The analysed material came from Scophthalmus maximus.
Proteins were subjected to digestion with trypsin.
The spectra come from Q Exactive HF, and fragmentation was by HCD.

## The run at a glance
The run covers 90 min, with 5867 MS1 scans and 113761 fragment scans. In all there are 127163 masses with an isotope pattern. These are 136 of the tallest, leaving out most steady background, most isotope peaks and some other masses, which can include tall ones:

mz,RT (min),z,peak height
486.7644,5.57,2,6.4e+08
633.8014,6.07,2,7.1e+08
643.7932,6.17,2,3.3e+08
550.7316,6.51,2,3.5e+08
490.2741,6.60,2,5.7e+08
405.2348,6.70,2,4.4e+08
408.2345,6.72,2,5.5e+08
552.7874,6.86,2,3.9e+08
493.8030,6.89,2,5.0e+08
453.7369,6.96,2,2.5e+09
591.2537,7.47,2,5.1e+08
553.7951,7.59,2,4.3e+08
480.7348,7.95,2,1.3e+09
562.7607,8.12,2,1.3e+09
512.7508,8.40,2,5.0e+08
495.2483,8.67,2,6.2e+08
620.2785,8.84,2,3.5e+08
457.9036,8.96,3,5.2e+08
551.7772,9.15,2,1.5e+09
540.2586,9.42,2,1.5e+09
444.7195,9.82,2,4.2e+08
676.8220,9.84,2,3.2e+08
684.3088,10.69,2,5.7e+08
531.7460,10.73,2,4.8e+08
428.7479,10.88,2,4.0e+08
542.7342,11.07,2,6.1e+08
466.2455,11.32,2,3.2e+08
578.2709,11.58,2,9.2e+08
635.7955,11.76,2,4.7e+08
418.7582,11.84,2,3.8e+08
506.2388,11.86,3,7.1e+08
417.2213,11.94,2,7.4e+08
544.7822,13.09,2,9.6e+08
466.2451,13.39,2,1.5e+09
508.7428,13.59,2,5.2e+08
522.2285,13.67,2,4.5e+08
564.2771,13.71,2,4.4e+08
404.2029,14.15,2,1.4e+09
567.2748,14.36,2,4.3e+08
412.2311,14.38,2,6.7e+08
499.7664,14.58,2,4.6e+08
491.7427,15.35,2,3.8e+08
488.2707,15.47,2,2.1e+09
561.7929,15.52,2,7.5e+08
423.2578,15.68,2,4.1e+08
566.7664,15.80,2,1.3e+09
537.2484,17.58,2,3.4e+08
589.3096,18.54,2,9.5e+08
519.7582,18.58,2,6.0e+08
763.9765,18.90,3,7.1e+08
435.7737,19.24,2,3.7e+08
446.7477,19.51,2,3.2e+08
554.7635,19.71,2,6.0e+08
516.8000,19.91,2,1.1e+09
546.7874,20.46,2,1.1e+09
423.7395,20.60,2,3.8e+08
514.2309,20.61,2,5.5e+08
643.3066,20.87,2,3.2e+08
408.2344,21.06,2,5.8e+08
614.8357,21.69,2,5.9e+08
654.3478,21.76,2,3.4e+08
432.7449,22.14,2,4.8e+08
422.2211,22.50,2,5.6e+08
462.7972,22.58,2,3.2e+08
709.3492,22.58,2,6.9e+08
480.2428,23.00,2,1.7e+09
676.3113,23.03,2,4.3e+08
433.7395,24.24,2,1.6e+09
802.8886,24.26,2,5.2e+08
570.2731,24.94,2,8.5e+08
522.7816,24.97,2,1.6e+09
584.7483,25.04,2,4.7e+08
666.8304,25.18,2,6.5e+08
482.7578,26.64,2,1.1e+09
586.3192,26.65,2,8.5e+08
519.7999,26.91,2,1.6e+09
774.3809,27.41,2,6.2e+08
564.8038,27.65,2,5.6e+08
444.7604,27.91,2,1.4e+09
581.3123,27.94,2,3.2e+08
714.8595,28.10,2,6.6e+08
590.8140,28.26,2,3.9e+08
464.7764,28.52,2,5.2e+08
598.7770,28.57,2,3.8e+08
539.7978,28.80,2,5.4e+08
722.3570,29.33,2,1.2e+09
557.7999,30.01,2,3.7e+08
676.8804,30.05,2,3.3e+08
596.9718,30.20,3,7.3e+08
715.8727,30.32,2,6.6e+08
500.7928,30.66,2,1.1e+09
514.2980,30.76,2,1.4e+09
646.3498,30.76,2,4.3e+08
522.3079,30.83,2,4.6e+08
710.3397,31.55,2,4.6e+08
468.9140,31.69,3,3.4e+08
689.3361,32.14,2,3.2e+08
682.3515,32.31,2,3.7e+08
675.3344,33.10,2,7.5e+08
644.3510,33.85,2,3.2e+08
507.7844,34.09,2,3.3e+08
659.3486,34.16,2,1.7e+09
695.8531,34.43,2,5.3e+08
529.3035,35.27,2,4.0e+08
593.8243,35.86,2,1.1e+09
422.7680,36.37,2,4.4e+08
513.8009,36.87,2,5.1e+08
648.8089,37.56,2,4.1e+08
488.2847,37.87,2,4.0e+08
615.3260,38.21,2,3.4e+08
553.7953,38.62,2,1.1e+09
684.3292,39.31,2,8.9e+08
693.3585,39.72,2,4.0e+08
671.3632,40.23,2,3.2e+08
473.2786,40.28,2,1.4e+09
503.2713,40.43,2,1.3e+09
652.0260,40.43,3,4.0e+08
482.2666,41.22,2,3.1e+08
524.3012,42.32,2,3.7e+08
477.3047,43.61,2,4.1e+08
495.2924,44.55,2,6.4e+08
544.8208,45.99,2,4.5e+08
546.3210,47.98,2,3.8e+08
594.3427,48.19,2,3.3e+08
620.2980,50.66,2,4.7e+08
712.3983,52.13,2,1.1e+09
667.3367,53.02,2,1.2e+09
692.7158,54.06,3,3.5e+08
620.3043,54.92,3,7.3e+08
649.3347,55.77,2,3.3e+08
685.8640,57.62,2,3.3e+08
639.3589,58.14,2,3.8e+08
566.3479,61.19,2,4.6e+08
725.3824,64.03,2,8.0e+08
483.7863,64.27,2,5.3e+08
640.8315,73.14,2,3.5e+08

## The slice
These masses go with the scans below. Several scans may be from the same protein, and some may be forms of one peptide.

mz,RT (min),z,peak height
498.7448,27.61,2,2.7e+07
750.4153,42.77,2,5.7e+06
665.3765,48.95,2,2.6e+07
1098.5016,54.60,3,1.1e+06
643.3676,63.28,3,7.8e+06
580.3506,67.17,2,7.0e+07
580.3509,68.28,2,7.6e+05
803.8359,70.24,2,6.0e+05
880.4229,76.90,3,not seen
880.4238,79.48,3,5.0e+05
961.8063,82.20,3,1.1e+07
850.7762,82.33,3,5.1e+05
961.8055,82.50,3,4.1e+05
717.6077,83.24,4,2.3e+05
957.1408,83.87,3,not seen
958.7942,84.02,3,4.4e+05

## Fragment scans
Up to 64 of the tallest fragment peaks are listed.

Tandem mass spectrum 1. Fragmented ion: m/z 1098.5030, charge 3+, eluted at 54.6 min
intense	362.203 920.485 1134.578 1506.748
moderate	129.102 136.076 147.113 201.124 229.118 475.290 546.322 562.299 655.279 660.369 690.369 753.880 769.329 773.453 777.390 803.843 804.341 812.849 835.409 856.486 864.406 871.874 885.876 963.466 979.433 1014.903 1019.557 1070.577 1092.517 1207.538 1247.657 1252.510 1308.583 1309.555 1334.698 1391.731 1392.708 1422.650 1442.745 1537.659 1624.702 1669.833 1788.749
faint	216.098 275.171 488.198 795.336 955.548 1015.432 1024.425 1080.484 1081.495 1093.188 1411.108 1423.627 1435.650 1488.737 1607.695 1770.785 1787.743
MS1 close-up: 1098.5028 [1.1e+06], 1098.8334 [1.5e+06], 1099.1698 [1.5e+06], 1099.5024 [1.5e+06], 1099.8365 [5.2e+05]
Ranking:
- LDPVHQSWEDTNDSYN[+0.9840]GSLDVM[+15.9949]LNAISQK (0.90)
Protein: Proline dehydrogenase (prodh2, A0A8D3B252)
Fragment matches: 147.113 y1; 275.171 y2; 362.203 y3; 475.290 y4; 546.322 y5; 660.369 y6; 773.453 y7; 920.485 y8; 1019.557 y9; 1134.578 y10; 1247.657 y11; 1334.698 y12; 1391.731 y13; 1506.748 y14; 753.880 y14++; 1669.833 y15; 835.409 y15++; 229.118 b2; 562.299 b5; 690.369 b6; 777.390 b7; 963.466 b8; 1092.517 b9; 1207.538 b10; 1308.583 b11; 1422.650 b12; 1537.659 b13; 769.329 b13++; 1624.702 b14; 812.849 b14++; 1787.743 b15; 129.102 y1-H2O; 856.486 y8-CH4SO; 1442.745 y14-CH4SO; 1488.737 y14-H2O; 803.843 b14-H2O++; 804.341 b14-NH3++; 885.876 b15-NH3++; 1014.903 b18-H2O++; 1252.510 b22-NH3++; 201.124 a2; 216.098 int. QS; 136.076 imm Y; 1788.749 b15 isotope

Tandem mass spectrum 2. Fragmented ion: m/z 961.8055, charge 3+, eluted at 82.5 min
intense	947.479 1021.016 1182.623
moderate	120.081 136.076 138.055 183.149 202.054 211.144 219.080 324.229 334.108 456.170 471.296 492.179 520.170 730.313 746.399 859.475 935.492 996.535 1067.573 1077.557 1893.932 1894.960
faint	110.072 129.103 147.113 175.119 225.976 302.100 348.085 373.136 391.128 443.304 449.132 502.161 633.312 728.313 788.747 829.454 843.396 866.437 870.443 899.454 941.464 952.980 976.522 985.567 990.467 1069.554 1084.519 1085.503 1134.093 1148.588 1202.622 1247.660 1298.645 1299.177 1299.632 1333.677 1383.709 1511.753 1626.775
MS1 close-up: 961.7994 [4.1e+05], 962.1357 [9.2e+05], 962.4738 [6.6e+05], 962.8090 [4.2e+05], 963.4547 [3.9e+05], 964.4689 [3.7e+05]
Ranking:
- AM[+15.9949]DGEPIIFPGLDESEVAHLLC[+57.0215]GLQR (0.99)
Protein: Proline dehydrogenase (prodh2, A0A8D3B252)
Fragment matches: 175.119 y1; 633.312 y5; 746.399 y6; 859.475 y7; 996.535 y8; 1067.573 y9; 1511.753 y13; 1626.775 y14; 870.443 y15++; 1893.932 y17; 947.479 y17++; 1021.016 y18++; 1077.557 y19++; 1134.093 y20++; 1182.623 y21++; 219.080 b2; 334.108 b3; 391.128 b4; 520.170 b5; 730.313 b7; 843.396 b8; 990.467 b9; 456.170 b5-CH4SO; 502.161 b5-H2O; 492.179 a5; 183.149 int. PI-CO; 211.144 int. PI; 302.100 int. DGE; 324.229 int. PII; 449.132 int. M[+15.9949]DGE; 471.296 int. PIIF; 110.072 imm H; 120.081 imm F

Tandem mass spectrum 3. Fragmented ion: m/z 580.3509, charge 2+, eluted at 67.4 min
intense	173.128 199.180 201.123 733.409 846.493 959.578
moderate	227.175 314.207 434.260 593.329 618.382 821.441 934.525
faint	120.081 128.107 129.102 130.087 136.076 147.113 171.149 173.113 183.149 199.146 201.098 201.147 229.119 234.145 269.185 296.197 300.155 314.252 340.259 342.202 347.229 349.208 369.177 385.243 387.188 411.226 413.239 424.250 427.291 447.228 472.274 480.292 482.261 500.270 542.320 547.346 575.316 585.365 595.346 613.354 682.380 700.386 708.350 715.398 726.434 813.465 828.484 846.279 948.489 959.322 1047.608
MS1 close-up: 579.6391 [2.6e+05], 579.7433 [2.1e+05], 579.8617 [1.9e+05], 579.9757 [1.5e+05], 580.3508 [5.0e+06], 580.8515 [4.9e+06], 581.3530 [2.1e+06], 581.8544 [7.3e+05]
Ranking:
- SLLLDALSLSK (0.99)
Protein: Proline dehydrogenase (prodh2, A0A8D3B252)
Fragment matches: 147.113 y1; 234.145 y2; 347.229 y3; 434.260 y4; 547.346 y5; 618.382 y6; 733.409 y7; 846.493 y8; 959.578 y9; 480.292 y9++; 201.123 b2; 314.207 b3; 427.291 b4; 542.320 b5; 613.354 b6; 726.434 b7; 813.465 b8; 129.102 y1-H2O; 130.087 y1-NH3; 715.398 y7-H2O; 828.484 y8-H2O; 296.197 b3-H2O; 595.346 b6-H2O; 173.128 a2; 585.365 a6; 199.180 int. LL-CO; 227.175 int. LL; 229.119 int. LD; 300.155 int. LDA; 340.259 int. LLL; 342.202 int. LLD; 385.243 int. ALSL; 387.188 int. DALS; 413.239 int. LLDA

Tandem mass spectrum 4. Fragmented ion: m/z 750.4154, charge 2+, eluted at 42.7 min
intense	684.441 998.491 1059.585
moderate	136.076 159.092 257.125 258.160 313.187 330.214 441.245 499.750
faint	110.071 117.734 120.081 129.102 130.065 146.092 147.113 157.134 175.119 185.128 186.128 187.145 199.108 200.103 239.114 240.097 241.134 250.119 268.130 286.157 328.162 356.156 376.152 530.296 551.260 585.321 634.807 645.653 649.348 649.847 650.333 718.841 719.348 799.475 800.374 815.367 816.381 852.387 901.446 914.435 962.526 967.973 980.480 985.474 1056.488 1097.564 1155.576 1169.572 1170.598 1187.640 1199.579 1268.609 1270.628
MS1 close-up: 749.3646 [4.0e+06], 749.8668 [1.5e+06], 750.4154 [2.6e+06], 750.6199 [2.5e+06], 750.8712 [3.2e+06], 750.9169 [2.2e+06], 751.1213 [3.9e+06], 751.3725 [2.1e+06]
Ranking:
- IAQQPYDPSLLVR (0.99)
Protein: Proline dehydrogenase (prodh2, A0A8D3B252)
Fragment matches: 175.119 y1; 684.441 y6; 799.475 y7; 962.526 y8; 1059.585 y9; 530.296 y9++; 1187.640 y10; 185.128 b2; 313.187 b3; 441.245 b4; 816.381 b7; 585.321 y10-H2O++; 649.348 y11-H2O++; 649.847 y11-NH3++; 157.134 a2; 200.103 int. AQ; 257.125 int. QQ; 328.162 int. AQQ; 376.152 int. PYD; 136.076 imm Y

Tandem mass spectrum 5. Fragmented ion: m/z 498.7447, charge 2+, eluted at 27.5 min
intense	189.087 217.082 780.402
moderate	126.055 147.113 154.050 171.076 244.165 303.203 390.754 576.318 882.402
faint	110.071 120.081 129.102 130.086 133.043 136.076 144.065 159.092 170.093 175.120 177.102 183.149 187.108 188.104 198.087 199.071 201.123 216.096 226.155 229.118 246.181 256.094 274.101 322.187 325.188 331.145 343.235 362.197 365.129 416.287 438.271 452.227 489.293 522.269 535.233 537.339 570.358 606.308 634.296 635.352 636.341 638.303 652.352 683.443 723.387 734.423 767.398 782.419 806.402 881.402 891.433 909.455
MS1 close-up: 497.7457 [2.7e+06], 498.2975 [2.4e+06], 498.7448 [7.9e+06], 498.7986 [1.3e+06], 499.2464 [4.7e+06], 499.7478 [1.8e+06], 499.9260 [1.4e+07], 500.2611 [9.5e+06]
Ranking:
- SEGFC[+57.0215]LGVK (0.99)
Protein: Proline dehydrogenase (prodh2, A0A8D3B252)
Fragment matches: 147.113 y1; 246.181 y2; 303.203 y3; 416.287 y4; 576.318 y5; 723.387 y6; 362.197 y6++; 780.402 y7; 909.455 y8; 217.082 b2; 274.101 b3; 129.102 y1-H2O; 130.086 y1-NH3; 891.433 y8-H2O; 199.071 b2-H2O; 256.094 b3-H2O; 189.087 a2; 331.145 int. C[+57.0215]LG; 365.129 int. GFC[+57.0215]; 120.081 imm F; 133.043 imm C(cam)

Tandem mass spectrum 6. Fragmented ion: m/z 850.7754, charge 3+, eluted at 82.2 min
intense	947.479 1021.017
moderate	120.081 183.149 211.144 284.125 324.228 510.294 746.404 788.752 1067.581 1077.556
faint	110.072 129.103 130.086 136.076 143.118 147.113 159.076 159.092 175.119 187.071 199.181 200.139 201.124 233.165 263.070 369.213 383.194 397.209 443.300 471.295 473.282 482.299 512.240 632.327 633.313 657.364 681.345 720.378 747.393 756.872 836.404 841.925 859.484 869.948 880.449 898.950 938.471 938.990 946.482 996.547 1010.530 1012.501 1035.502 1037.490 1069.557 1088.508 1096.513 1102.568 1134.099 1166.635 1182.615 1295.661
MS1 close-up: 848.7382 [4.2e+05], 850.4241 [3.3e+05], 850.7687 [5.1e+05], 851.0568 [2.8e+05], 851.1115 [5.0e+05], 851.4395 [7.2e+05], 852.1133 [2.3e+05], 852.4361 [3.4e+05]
Compared with scan 2, this peptide measures about 333.09 Da lighter. Shared peaks include that scan's y7, y8, y9, y17++, y18++, y19++, y20++ and y21++. Shifted by that mass: that scan's b8 to 510.294 (b5 here), b9 to 657.364 (b6 here).
Ranking:
- GEPIIFPGLDESEVAHLLC[+57.0215]GLQR (0.99)
Protein: Proline dehydrogenase (prodh2, A0A8D3B252)
Fragment matches: 175.119 y1; 473.282 y4; 633.313 y5; 746.404 y6; 859.484 y7; 996.547 y8; 1067.581 y9; 1166.635 y10; 898.950 y16++; 947.479 y17++; 1021.017 y18++; 1077.556 y19++; 1134.099 y20++; 1182.615 y21++; 788.752 y21+++; 187.071 b2; 284.125 b3; 397.209 b4; 510.294 b5; 657.364 b6; 938.471 y17-H2O++; 1012.501 y18-NH3++; 159.076 a2; 369.213 a4; 482.299 a5; 183.149 int. PI-CO; 211.144 int. PI; 324.228 int. PII; 383.194 int. PGLD; 471.295 int. PIIF; 512.240 int. PGLDE; 110.072 imm H; 120.081 imm F

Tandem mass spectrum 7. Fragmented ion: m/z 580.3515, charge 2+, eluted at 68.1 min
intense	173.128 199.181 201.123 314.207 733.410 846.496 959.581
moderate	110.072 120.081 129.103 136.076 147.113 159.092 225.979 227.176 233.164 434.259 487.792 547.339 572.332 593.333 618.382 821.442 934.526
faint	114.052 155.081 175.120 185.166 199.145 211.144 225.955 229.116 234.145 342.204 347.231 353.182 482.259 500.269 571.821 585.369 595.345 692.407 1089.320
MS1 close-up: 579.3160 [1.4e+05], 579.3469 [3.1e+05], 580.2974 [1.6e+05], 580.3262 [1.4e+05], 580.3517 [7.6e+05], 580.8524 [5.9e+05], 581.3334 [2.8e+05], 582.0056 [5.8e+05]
The same precursor as scan 3. Recurring here: scan 3's y2, y3, y4, y5, y6, y7, y8 and y9.
Ranking:
- SLLLDALSLSK (0.99)
Protein: Proline dehydrogenase (prodh2, A0A8D3B252)
Fragment matches: 147.113 y1; 234.145 y2; 347.231 y3; 434.259 y4; 547.339 y5; 618.382 y6; 733.410 y7; 846.496 y8; 959.581 y9; 201.123 b2; 314.207 b3; 129.103 y1-H2O; 595.345 b6-H2O; 173.128 a2; 199.181 int. LL-CO; 227.176 int. LL; 229.116 int. LD; 342.204 int. LLD

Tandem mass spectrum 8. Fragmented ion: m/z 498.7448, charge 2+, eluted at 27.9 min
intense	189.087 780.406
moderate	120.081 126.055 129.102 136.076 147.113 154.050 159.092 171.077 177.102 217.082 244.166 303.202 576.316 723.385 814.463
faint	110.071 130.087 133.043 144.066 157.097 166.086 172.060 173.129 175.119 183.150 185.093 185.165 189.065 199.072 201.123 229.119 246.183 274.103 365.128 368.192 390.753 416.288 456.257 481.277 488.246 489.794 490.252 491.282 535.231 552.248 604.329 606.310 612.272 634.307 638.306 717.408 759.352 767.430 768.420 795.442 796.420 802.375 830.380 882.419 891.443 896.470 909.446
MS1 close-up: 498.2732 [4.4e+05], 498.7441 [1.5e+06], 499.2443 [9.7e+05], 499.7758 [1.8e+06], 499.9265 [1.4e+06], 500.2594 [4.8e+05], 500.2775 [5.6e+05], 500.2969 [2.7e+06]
The same precursor as scan 5 and at about the same time. Recurring here: that scan's y1, y2, y3, y4, y5, y6, y7 and y8.
Ranking:
- SEGFC[+57.0215]LGVK (0.99)
Protein: Proline dehydrogenase (prodh2, A0A8D3B252)
Fragment matches: 147.113 y1; 246.183 y2; 303.202 y3; 416.288 y4; 576.316 y5; 723.385 y6; 780.406 y7; 909.446 y8; 217.082 b2; 274.103 b3; 129.102 y1-H2O; 130.087 y1-NH3; 891.443 y8-H2O; 199.072 b2-H2O; 189.087 a2; 157.097 int. GV; 365.128 int. GFC[+57.0215]; 120.081 imm F; 133.043 imm C(cam)

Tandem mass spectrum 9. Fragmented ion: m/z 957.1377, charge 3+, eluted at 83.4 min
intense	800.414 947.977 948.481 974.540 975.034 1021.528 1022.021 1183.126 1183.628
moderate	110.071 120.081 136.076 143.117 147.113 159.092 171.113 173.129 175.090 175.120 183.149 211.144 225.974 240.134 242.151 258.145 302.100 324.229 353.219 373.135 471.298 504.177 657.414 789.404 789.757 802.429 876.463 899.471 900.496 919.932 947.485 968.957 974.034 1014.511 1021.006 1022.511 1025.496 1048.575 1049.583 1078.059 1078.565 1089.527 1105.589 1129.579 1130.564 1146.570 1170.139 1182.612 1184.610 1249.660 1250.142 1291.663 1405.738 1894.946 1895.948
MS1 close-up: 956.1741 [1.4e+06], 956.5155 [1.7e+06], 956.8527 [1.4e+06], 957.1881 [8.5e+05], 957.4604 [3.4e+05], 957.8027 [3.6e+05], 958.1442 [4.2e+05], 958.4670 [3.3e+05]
Ranking:
- AMDGEPIIFPGLDESEVAHLLC[+57.0215]GLQ[+0.9840]R isolated at M+1 (0.50)
- anything else (0.50)
Protein: Proline dehydrogenase (prodh2, A0A8D3B252), if the peptide is right
Fragment matches: 175.120 y1; 1894.946 y17; 947.977 y17++; 1021.528 y18++; 1078.059 y19++; 1183.126 y21++; 504.177 b5; 175.090 a2; 110.071 imm H; 120.081 imm F; 948.481 y17++ isotope; 1022.021 y18++ isotope; 1078.565 y19++ isotope; 1183.628 y21++ isotope; 1895.948 y17 isotope

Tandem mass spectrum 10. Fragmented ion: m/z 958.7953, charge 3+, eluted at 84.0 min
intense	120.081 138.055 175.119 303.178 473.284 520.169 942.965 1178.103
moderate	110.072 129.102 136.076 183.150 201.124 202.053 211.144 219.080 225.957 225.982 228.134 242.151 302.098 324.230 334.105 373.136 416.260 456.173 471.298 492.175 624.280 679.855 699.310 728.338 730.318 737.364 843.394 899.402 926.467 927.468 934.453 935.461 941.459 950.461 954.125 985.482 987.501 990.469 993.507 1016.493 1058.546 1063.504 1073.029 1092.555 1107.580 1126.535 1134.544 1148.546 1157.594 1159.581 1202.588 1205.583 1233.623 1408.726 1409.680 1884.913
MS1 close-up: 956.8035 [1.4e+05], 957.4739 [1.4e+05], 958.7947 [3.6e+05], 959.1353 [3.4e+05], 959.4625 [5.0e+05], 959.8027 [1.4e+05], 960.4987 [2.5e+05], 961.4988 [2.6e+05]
Against scan 2, the neutral mass is about 9.03 Da lighter. Shared peaks include that scan's b2, b3, b5, b7, b8, b9 and y1. Shifted by that mass: scan 2's y5 to 624.280, y6 to 737.364, y8 to 987.501, y9 to 1058.546, y17 to 1884.913.
Ranking:
- AM[+15.9949]DGEPIIFPGLDESEVAHLLC[+47.9847]GLQR (0.90)
Protein: Proline dehydrogenase (prodh2, A0A8D3B252)
Fragment matches: 175.119 y1; 303.178 y2; 416.260 y3; 473.284 y4; 624.280 y5; 737.364 y6; 987.501 y8; 1058.546 y9; 1157.594 y10; 1884.913 y17; 942.965 y17++; 1016.493 y18++; 1073.029 y19++; 1178.103 y21++; 219.080 b2; 334.105 b3; 520.169 b5; 730.318 b7; 843.394 b8; 990.469 b9; 934.453 y17-NH3++; 1233.623 y22-H2O++; 456.173 b5-CH4SO; 926.467 b9-CH4SO; 1126.535 b11-H2O; 492.175 a5; 183.150 int. PI-CO; 211.144 int. PI; 242.151 int. LQ; 302.098 int. DGE; 324.230 int. PII; 471.298 int. PIIF; 110.072 imm H; 120.081 imm F

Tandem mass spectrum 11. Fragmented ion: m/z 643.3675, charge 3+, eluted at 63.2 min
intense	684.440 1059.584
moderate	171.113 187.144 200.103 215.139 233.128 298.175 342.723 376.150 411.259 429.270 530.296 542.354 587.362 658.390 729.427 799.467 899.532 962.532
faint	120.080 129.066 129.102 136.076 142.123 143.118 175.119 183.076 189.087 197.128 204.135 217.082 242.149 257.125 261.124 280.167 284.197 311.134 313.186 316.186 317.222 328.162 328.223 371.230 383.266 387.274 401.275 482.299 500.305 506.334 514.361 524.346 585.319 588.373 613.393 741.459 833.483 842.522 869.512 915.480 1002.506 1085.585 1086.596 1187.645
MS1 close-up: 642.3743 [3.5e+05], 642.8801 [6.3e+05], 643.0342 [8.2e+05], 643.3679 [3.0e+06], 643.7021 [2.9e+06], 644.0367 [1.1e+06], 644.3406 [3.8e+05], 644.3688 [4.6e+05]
Against scan 4, the neutral mass is about 428.26 Da heavier. Recurring here: that scan's y1, y6, y7, y8, y9, y9++ and y10. Moved by the same mass: that scan's b2 to 613.393 (b6 here), b3 to 741.459 (b7 here), b4 to 869.512 (b8 here).
Ranking:
- ITTLIAQQPYDPSLLVR (0.99)
Protein: Proline dehydrogenase (prodh2, A0A8D3B252)
Fragment matches: 175.119 y1; 387.274 y3; 684.440 y6; 342.723 y6++; 799.467 y7; 962.532 y8; 1059.584 y9; 530.296 y9++; 1187.645 y10; 215.139 b2; 316.186 b3; 429.270 b4; 542.354 b5; 613.393 b6; 741.459 b7; 869.512 b8; 585.319 y10-H2O++; 197.128 b2-H2O; 298.175 b3-H2O; 411.259 b4-H2O; 524.346 b5-H2O; 187.144 a2; 401.275 a4; 514.361 a5; 200.103 int. AQ; 233.128 int. PY-CO; 257.125 int. QQ; 261.124 int. PY; 313.186 int. IAQ; 328.162 int. AQQ; 328.223 int. TLI; 376.150 int. PYD; 136.076 imm Y
Another precursor seems to contribute: VAIVTASTDGIGLAAAQALGK (3+, m/z 643.03): 171.113 b2; 204.135 y2; 284.197 b3; 383.266 b4; 658.390 y7; 729.427 y8; 899.532 y10; 915.480 b10; 1085.585 b12

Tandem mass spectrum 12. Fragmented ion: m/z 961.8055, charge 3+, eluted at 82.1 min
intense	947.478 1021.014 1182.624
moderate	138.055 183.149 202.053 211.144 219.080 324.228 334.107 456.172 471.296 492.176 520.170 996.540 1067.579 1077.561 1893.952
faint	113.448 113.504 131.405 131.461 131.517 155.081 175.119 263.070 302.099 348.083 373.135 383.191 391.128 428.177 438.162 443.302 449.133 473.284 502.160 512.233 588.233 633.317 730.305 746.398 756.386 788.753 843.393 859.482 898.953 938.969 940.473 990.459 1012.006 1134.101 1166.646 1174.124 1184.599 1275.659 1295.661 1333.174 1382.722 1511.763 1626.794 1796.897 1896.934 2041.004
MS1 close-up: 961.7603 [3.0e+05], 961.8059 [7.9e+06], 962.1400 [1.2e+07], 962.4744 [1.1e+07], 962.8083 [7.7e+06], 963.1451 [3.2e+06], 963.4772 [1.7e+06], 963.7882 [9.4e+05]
Same precursor as scan 2 and at about the same time. Shared peaks include scan 2's y13, y14, y17, y17++, y18++, y19++, y20++ and y21++.
Ranking:
- AM[+15.9949]DGEPIIFPGLDESEVAHLLC[+57.0215]GLQR (0.99)
Protein: Proline dehydrogenase (prodh2, A0A8D3B252)
Fragment matches: 175.119 y1; 473.284 y4; 633.317 y5; 746.398 y6; 859.482 y7; 996.540 y8; 1067.579 y9; 1166.646 y10; 1382.722 y12; 1511.763 y13; 756.386 y13++; 1626.794 y14; 1796.897 y16; 898.953 y16++; 1893.952 y17; 947.478 y17++; 2041.004 y18; 1021.014 y18++; 1077.561 y19++; 1134.101 y20++; 1182.624 y21++; 1275.659 y23++; 1333.174 y24++; 219.080 b2; 334.107 b3; 391.128 b4; 520.170 b5; 730.305 b7; 843.393 b8; 990.459 b9; 938.969 y17-NH3++; 1012.006 y18-H2O++; 155.081 b2-CH4SO; 456.172 b5-CH4SO; 502.160 b5-H2O; 492.176 a5; 940.473 parent-CH4SO+++; 183.149 int. PI-CO; 211.144 int. PI; 263.070 int. M[+15.9949]D; 302.099 int. DGE; 324.228 int. PII; 383.191 int. PGLD; 449.133 int. M[+15.9949]DGE; 471.296 int. PIIF; 512.233 int. PGLDE

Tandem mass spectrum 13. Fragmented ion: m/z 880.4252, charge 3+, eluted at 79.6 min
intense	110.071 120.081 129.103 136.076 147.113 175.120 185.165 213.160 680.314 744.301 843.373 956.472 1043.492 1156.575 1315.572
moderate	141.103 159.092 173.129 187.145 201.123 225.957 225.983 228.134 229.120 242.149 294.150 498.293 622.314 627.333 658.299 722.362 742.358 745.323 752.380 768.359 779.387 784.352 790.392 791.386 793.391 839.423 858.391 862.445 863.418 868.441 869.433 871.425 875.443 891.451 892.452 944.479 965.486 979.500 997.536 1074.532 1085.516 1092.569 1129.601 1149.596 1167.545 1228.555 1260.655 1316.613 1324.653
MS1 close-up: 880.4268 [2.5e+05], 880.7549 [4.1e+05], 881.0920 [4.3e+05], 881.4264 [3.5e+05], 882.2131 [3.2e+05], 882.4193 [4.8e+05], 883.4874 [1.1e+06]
Ranking:
- VLVDAEYTYM[+15.9949]NPALSLVTMAM[+31.9898]MK (0.30)
- VLVDAEYTYM[+15.9949]NPALSLVTM[+31.9898]AMMK (0.30)
- VLVDAEYTYM[+15.9949]NPALSLVTMAMM[+31.9898]K (0.25)
Protein: Proline dehydrogenase (prodh2, A0A8D3B252)
Fragment matches for the first candidate: 147.113 y1; 744.301 y6; 843.373 y7; 956.472 y8; 1043.492 y9; 1156.575 y10; 1324.653 y12; 793.391 y14++; 213.160 b2; 498.293 b5; 627.333 b6; 790.392 b7; 891.451 b8; 1315.572 b11; 129.103 y1-H2O; 185.165 a2; 136.076 imm Y

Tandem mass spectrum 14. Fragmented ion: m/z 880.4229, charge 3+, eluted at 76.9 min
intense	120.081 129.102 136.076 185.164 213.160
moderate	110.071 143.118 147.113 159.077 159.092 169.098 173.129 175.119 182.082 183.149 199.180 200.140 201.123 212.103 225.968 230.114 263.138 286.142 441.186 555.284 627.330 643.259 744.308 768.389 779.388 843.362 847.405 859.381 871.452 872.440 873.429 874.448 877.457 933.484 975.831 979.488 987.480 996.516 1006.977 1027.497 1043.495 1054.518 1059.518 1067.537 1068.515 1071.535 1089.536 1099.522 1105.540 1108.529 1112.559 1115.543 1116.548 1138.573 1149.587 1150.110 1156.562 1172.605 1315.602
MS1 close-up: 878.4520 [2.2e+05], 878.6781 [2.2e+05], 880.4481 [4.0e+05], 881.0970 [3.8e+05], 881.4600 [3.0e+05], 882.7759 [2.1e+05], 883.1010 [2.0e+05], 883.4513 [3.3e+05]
Ranking:
- VLVDAEYTYM[+15.9949]NPALSLVTMAMM[+31.9898]K (0.45)
- VLVDAEYTYM[+15.9949]NPALSLVTMAM[+31.9898]MK (0.40)
- anything else (0.15)
Protein: Proline dehydrogenase (prodh2, A0A8D3B252)
Fragment matches for the first candidate: 147.113 y1; 441.186 y3; 643.259 y5; 744.308 y6; 843.362 y7; 1043.495 y9; 1156.562 y10; 1006.977 y17++; 213.160 b2; 627.330 b6; 1054.518 b9; 1315.602 b11; 129.102 y1-H2O; 1138.573 y10-H2O; 873.429 b8-H2O; 185.164 a2; 286.142 int. VDA; 136.076 imm Y

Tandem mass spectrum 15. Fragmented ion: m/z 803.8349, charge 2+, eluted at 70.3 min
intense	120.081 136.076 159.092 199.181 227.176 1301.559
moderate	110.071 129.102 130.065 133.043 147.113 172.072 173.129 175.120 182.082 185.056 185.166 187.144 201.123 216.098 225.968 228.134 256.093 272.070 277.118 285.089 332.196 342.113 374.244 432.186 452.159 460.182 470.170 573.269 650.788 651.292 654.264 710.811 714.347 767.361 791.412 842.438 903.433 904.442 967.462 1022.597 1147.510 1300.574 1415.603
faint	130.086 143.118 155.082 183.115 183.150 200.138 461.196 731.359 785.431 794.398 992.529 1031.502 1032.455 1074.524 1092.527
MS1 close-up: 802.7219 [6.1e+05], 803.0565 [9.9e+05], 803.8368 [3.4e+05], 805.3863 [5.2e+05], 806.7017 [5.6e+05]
Ranking:
- DSAWIWNTYQC[+57.0215]Y (0.90)
Protein: Proline dehydrogenase (prodh2, A0A8D3B252)
Fragment matches: 182.082 y1; 342.113 y2; 470.170 y3; 460.182 b4; 573.269 b5; 452.159 y3-H2O; 185.056 b2-H2O; 256.093 b3-H2O; 432.186 a4; 133.043 imm C(cam); 136.076 imm Y; 159.092 imm W

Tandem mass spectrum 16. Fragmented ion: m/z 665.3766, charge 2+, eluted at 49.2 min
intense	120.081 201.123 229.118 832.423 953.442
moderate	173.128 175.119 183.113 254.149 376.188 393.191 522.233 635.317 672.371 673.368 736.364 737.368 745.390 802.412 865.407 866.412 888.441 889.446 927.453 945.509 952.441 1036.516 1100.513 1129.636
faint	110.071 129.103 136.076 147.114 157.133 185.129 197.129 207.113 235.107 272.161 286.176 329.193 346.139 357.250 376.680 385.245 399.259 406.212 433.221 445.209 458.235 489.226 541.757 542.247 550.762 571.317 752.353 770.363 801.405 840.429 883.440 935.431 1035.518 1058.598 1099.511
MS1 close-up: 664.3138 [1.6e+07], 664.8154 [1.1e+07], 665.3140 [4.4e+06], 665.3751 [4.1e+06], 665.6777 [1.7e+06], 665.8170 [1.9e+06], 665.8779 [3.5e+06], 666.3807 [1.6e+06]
Ranking:
- VTALLSPELC[+57.0215]VK (0.99)
Protein: Proline dehydrogenase (prodh2, A0A8D3B252)
Fragment matches: 147.114 y1; 406.212 y3; 745.390 y6; 832.423 y7; 945.509 y8; 1058.598 y9; 1129.636 y10; 201.123 b2; 272.161 b3; 385.245 b4; 129.103 y1-H2O; 183.113 b2-H2O; 254.149 b3-H2O; 173.128 a2; 357.250 a4; 286.176 int. TAL; 399.259 int. TALL
Another precursor seems to contribute: DLFSETLEAM[+15.9949]R (2+, m/z 664.31): 175.119 y1; 229.118 b2; 376.188 b3; 393.191 y3; 522.233 y4; 635.317 y5; 736.364 y6; 865.407 y7; 935.431 b8; 952.441 y8; 1099.511 y9

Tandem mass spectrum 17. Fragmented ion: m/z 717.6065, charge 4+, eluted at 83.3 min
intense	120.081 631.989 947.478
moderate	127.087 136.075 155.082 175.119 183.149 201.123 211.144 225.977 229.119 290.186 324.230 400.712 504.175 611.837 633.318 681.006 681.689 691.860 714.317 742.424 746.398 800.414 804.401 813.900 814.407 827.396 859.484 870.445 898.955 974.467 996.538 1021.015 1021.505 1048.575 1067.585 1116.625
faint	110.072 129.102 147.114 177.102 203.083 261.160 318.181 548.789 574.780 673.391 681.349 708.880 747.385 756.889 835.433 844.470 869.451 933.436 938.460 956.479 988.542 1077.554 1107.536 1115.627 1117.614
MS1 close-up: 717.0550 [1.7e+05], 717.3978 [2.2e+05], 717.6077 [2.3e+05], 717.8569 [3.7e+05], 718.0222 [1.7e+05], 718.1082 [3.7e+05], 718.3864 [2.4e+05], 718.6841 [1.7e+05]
Relative to scan 2, this peptide measures about 16.00 Da lighter. The peaks in common include scan 2's y6, y7, y8, y9, y15++, y17++, y18++ and y19++. Moved by the same mass: that scan's b2 to 203.083, b5 to 504.175, b7 to 714.317, b8 to 827.396, b9 to 974.467.
Ranking:
- AMDGEPIIFPGLDESEVAHLLC[+57.0215]GLQR (0.99)
Protein: Proline dehydrogenase (prodh2, A0A8D3B252)
Fragment matches: 175.119 y1; 633.318 y5; 746.398 y6; 859.484 y7; 996.538 y8; 1067.585 y9; 691.860 y12++; 813.900 y14++; 870.445 y15++; 898.955 y16++; 947.478 y17++; 631.989 y17+++; 1021.015 y18++; 681.006 y18+++; 1077.554 y19++; 203.083 b2; 504.175 b5; 714.317 b7; 827.396 b8; 974.467 b9; 747.385 y13-H2O++; 938.460 y17-H2O++; 956.479 parent+++; 127.087 int. PG-CO; 155.082 int. PG; 183.149 int. PI-CO; 201.123 int. LD-CO; 211.144 int. PI; 229.119 int. LD; 261.160 int. IF; 324.230 int. PII; 110.072 imm H; 120.081 imm F; 814.407 y14++ isotope

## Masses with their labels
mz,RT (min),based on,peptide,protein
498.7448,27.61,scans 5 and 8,SEGFC[+57.0215]LGVK,prodh2
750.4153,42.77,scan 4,IAQQPYDPSLLVR,prodh2
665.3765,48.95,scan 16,VTALLSPELC[+57.0215]VK,prodh2
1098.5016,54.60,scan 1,LDPVHQSWEDTNDSYN[+0.9840]GSLDVM[+15.9949]LNAISQK,prodh2
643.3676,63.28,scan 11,ITTLIAQQPYDPSLLVR,prodh2
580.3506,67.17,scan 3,SLLLDALSLSK,prodh2
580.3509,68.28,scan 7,SLLLDALSLSK,prodh2
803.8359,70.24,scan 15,DSAWIWNTYQC[+57.0215]Y,prodh2
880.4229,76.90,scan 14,VLVDAEYTYM[+15.9949]NPALSLVTMAMM[+31.9898]K (site uncertain),prodh2
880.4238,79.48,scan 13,VLVDAEYTYM[+15.9949]NPALSLVTMAM[+31.9898]MK (site uncertain),prodh2
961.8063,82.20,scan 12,AM[+15.9949]DGEPIIFPGLDESEVAHLLC[+57.0215]GLQR,prodh2
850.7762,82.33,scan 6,GEPIIFPGLDESEVAHLLC[+57.0215]GLQR,prodh2
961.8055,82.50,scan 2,AM[+15.9949]DGEPIIFPGLDESEVAHLLC[+57.0215]GLQR,prodh2
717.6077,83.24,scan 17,AMDGEPIIFPGLDESEVAHLLC[+57.0215]GLQR,prodh2
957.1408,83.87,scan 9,AMDGEPIIFPGLDESEVAHLLC[+57.0215]GLQ[+0.9840]R isolated at M+1 (only a guess),"prodh2, if the peptide is right"
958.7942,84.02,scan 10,AM[+15.9949]DGEPIIFPGLDESEVAHLLC[+47.9847]GLQR,prodh2

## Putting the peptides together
- Scans 1, 2, 3, 4, 5, 6, 7, 8, 10, 11, 12, 13, 14, 15, 16 and 17: 10 peptides of Proline dehydrogenase (prodh2, A0A8D3B252). These scans cover residues 173-227, 241-263, 268-279, 285-304 and 324-352 of its 461 residues. Scan 9 may belong here too.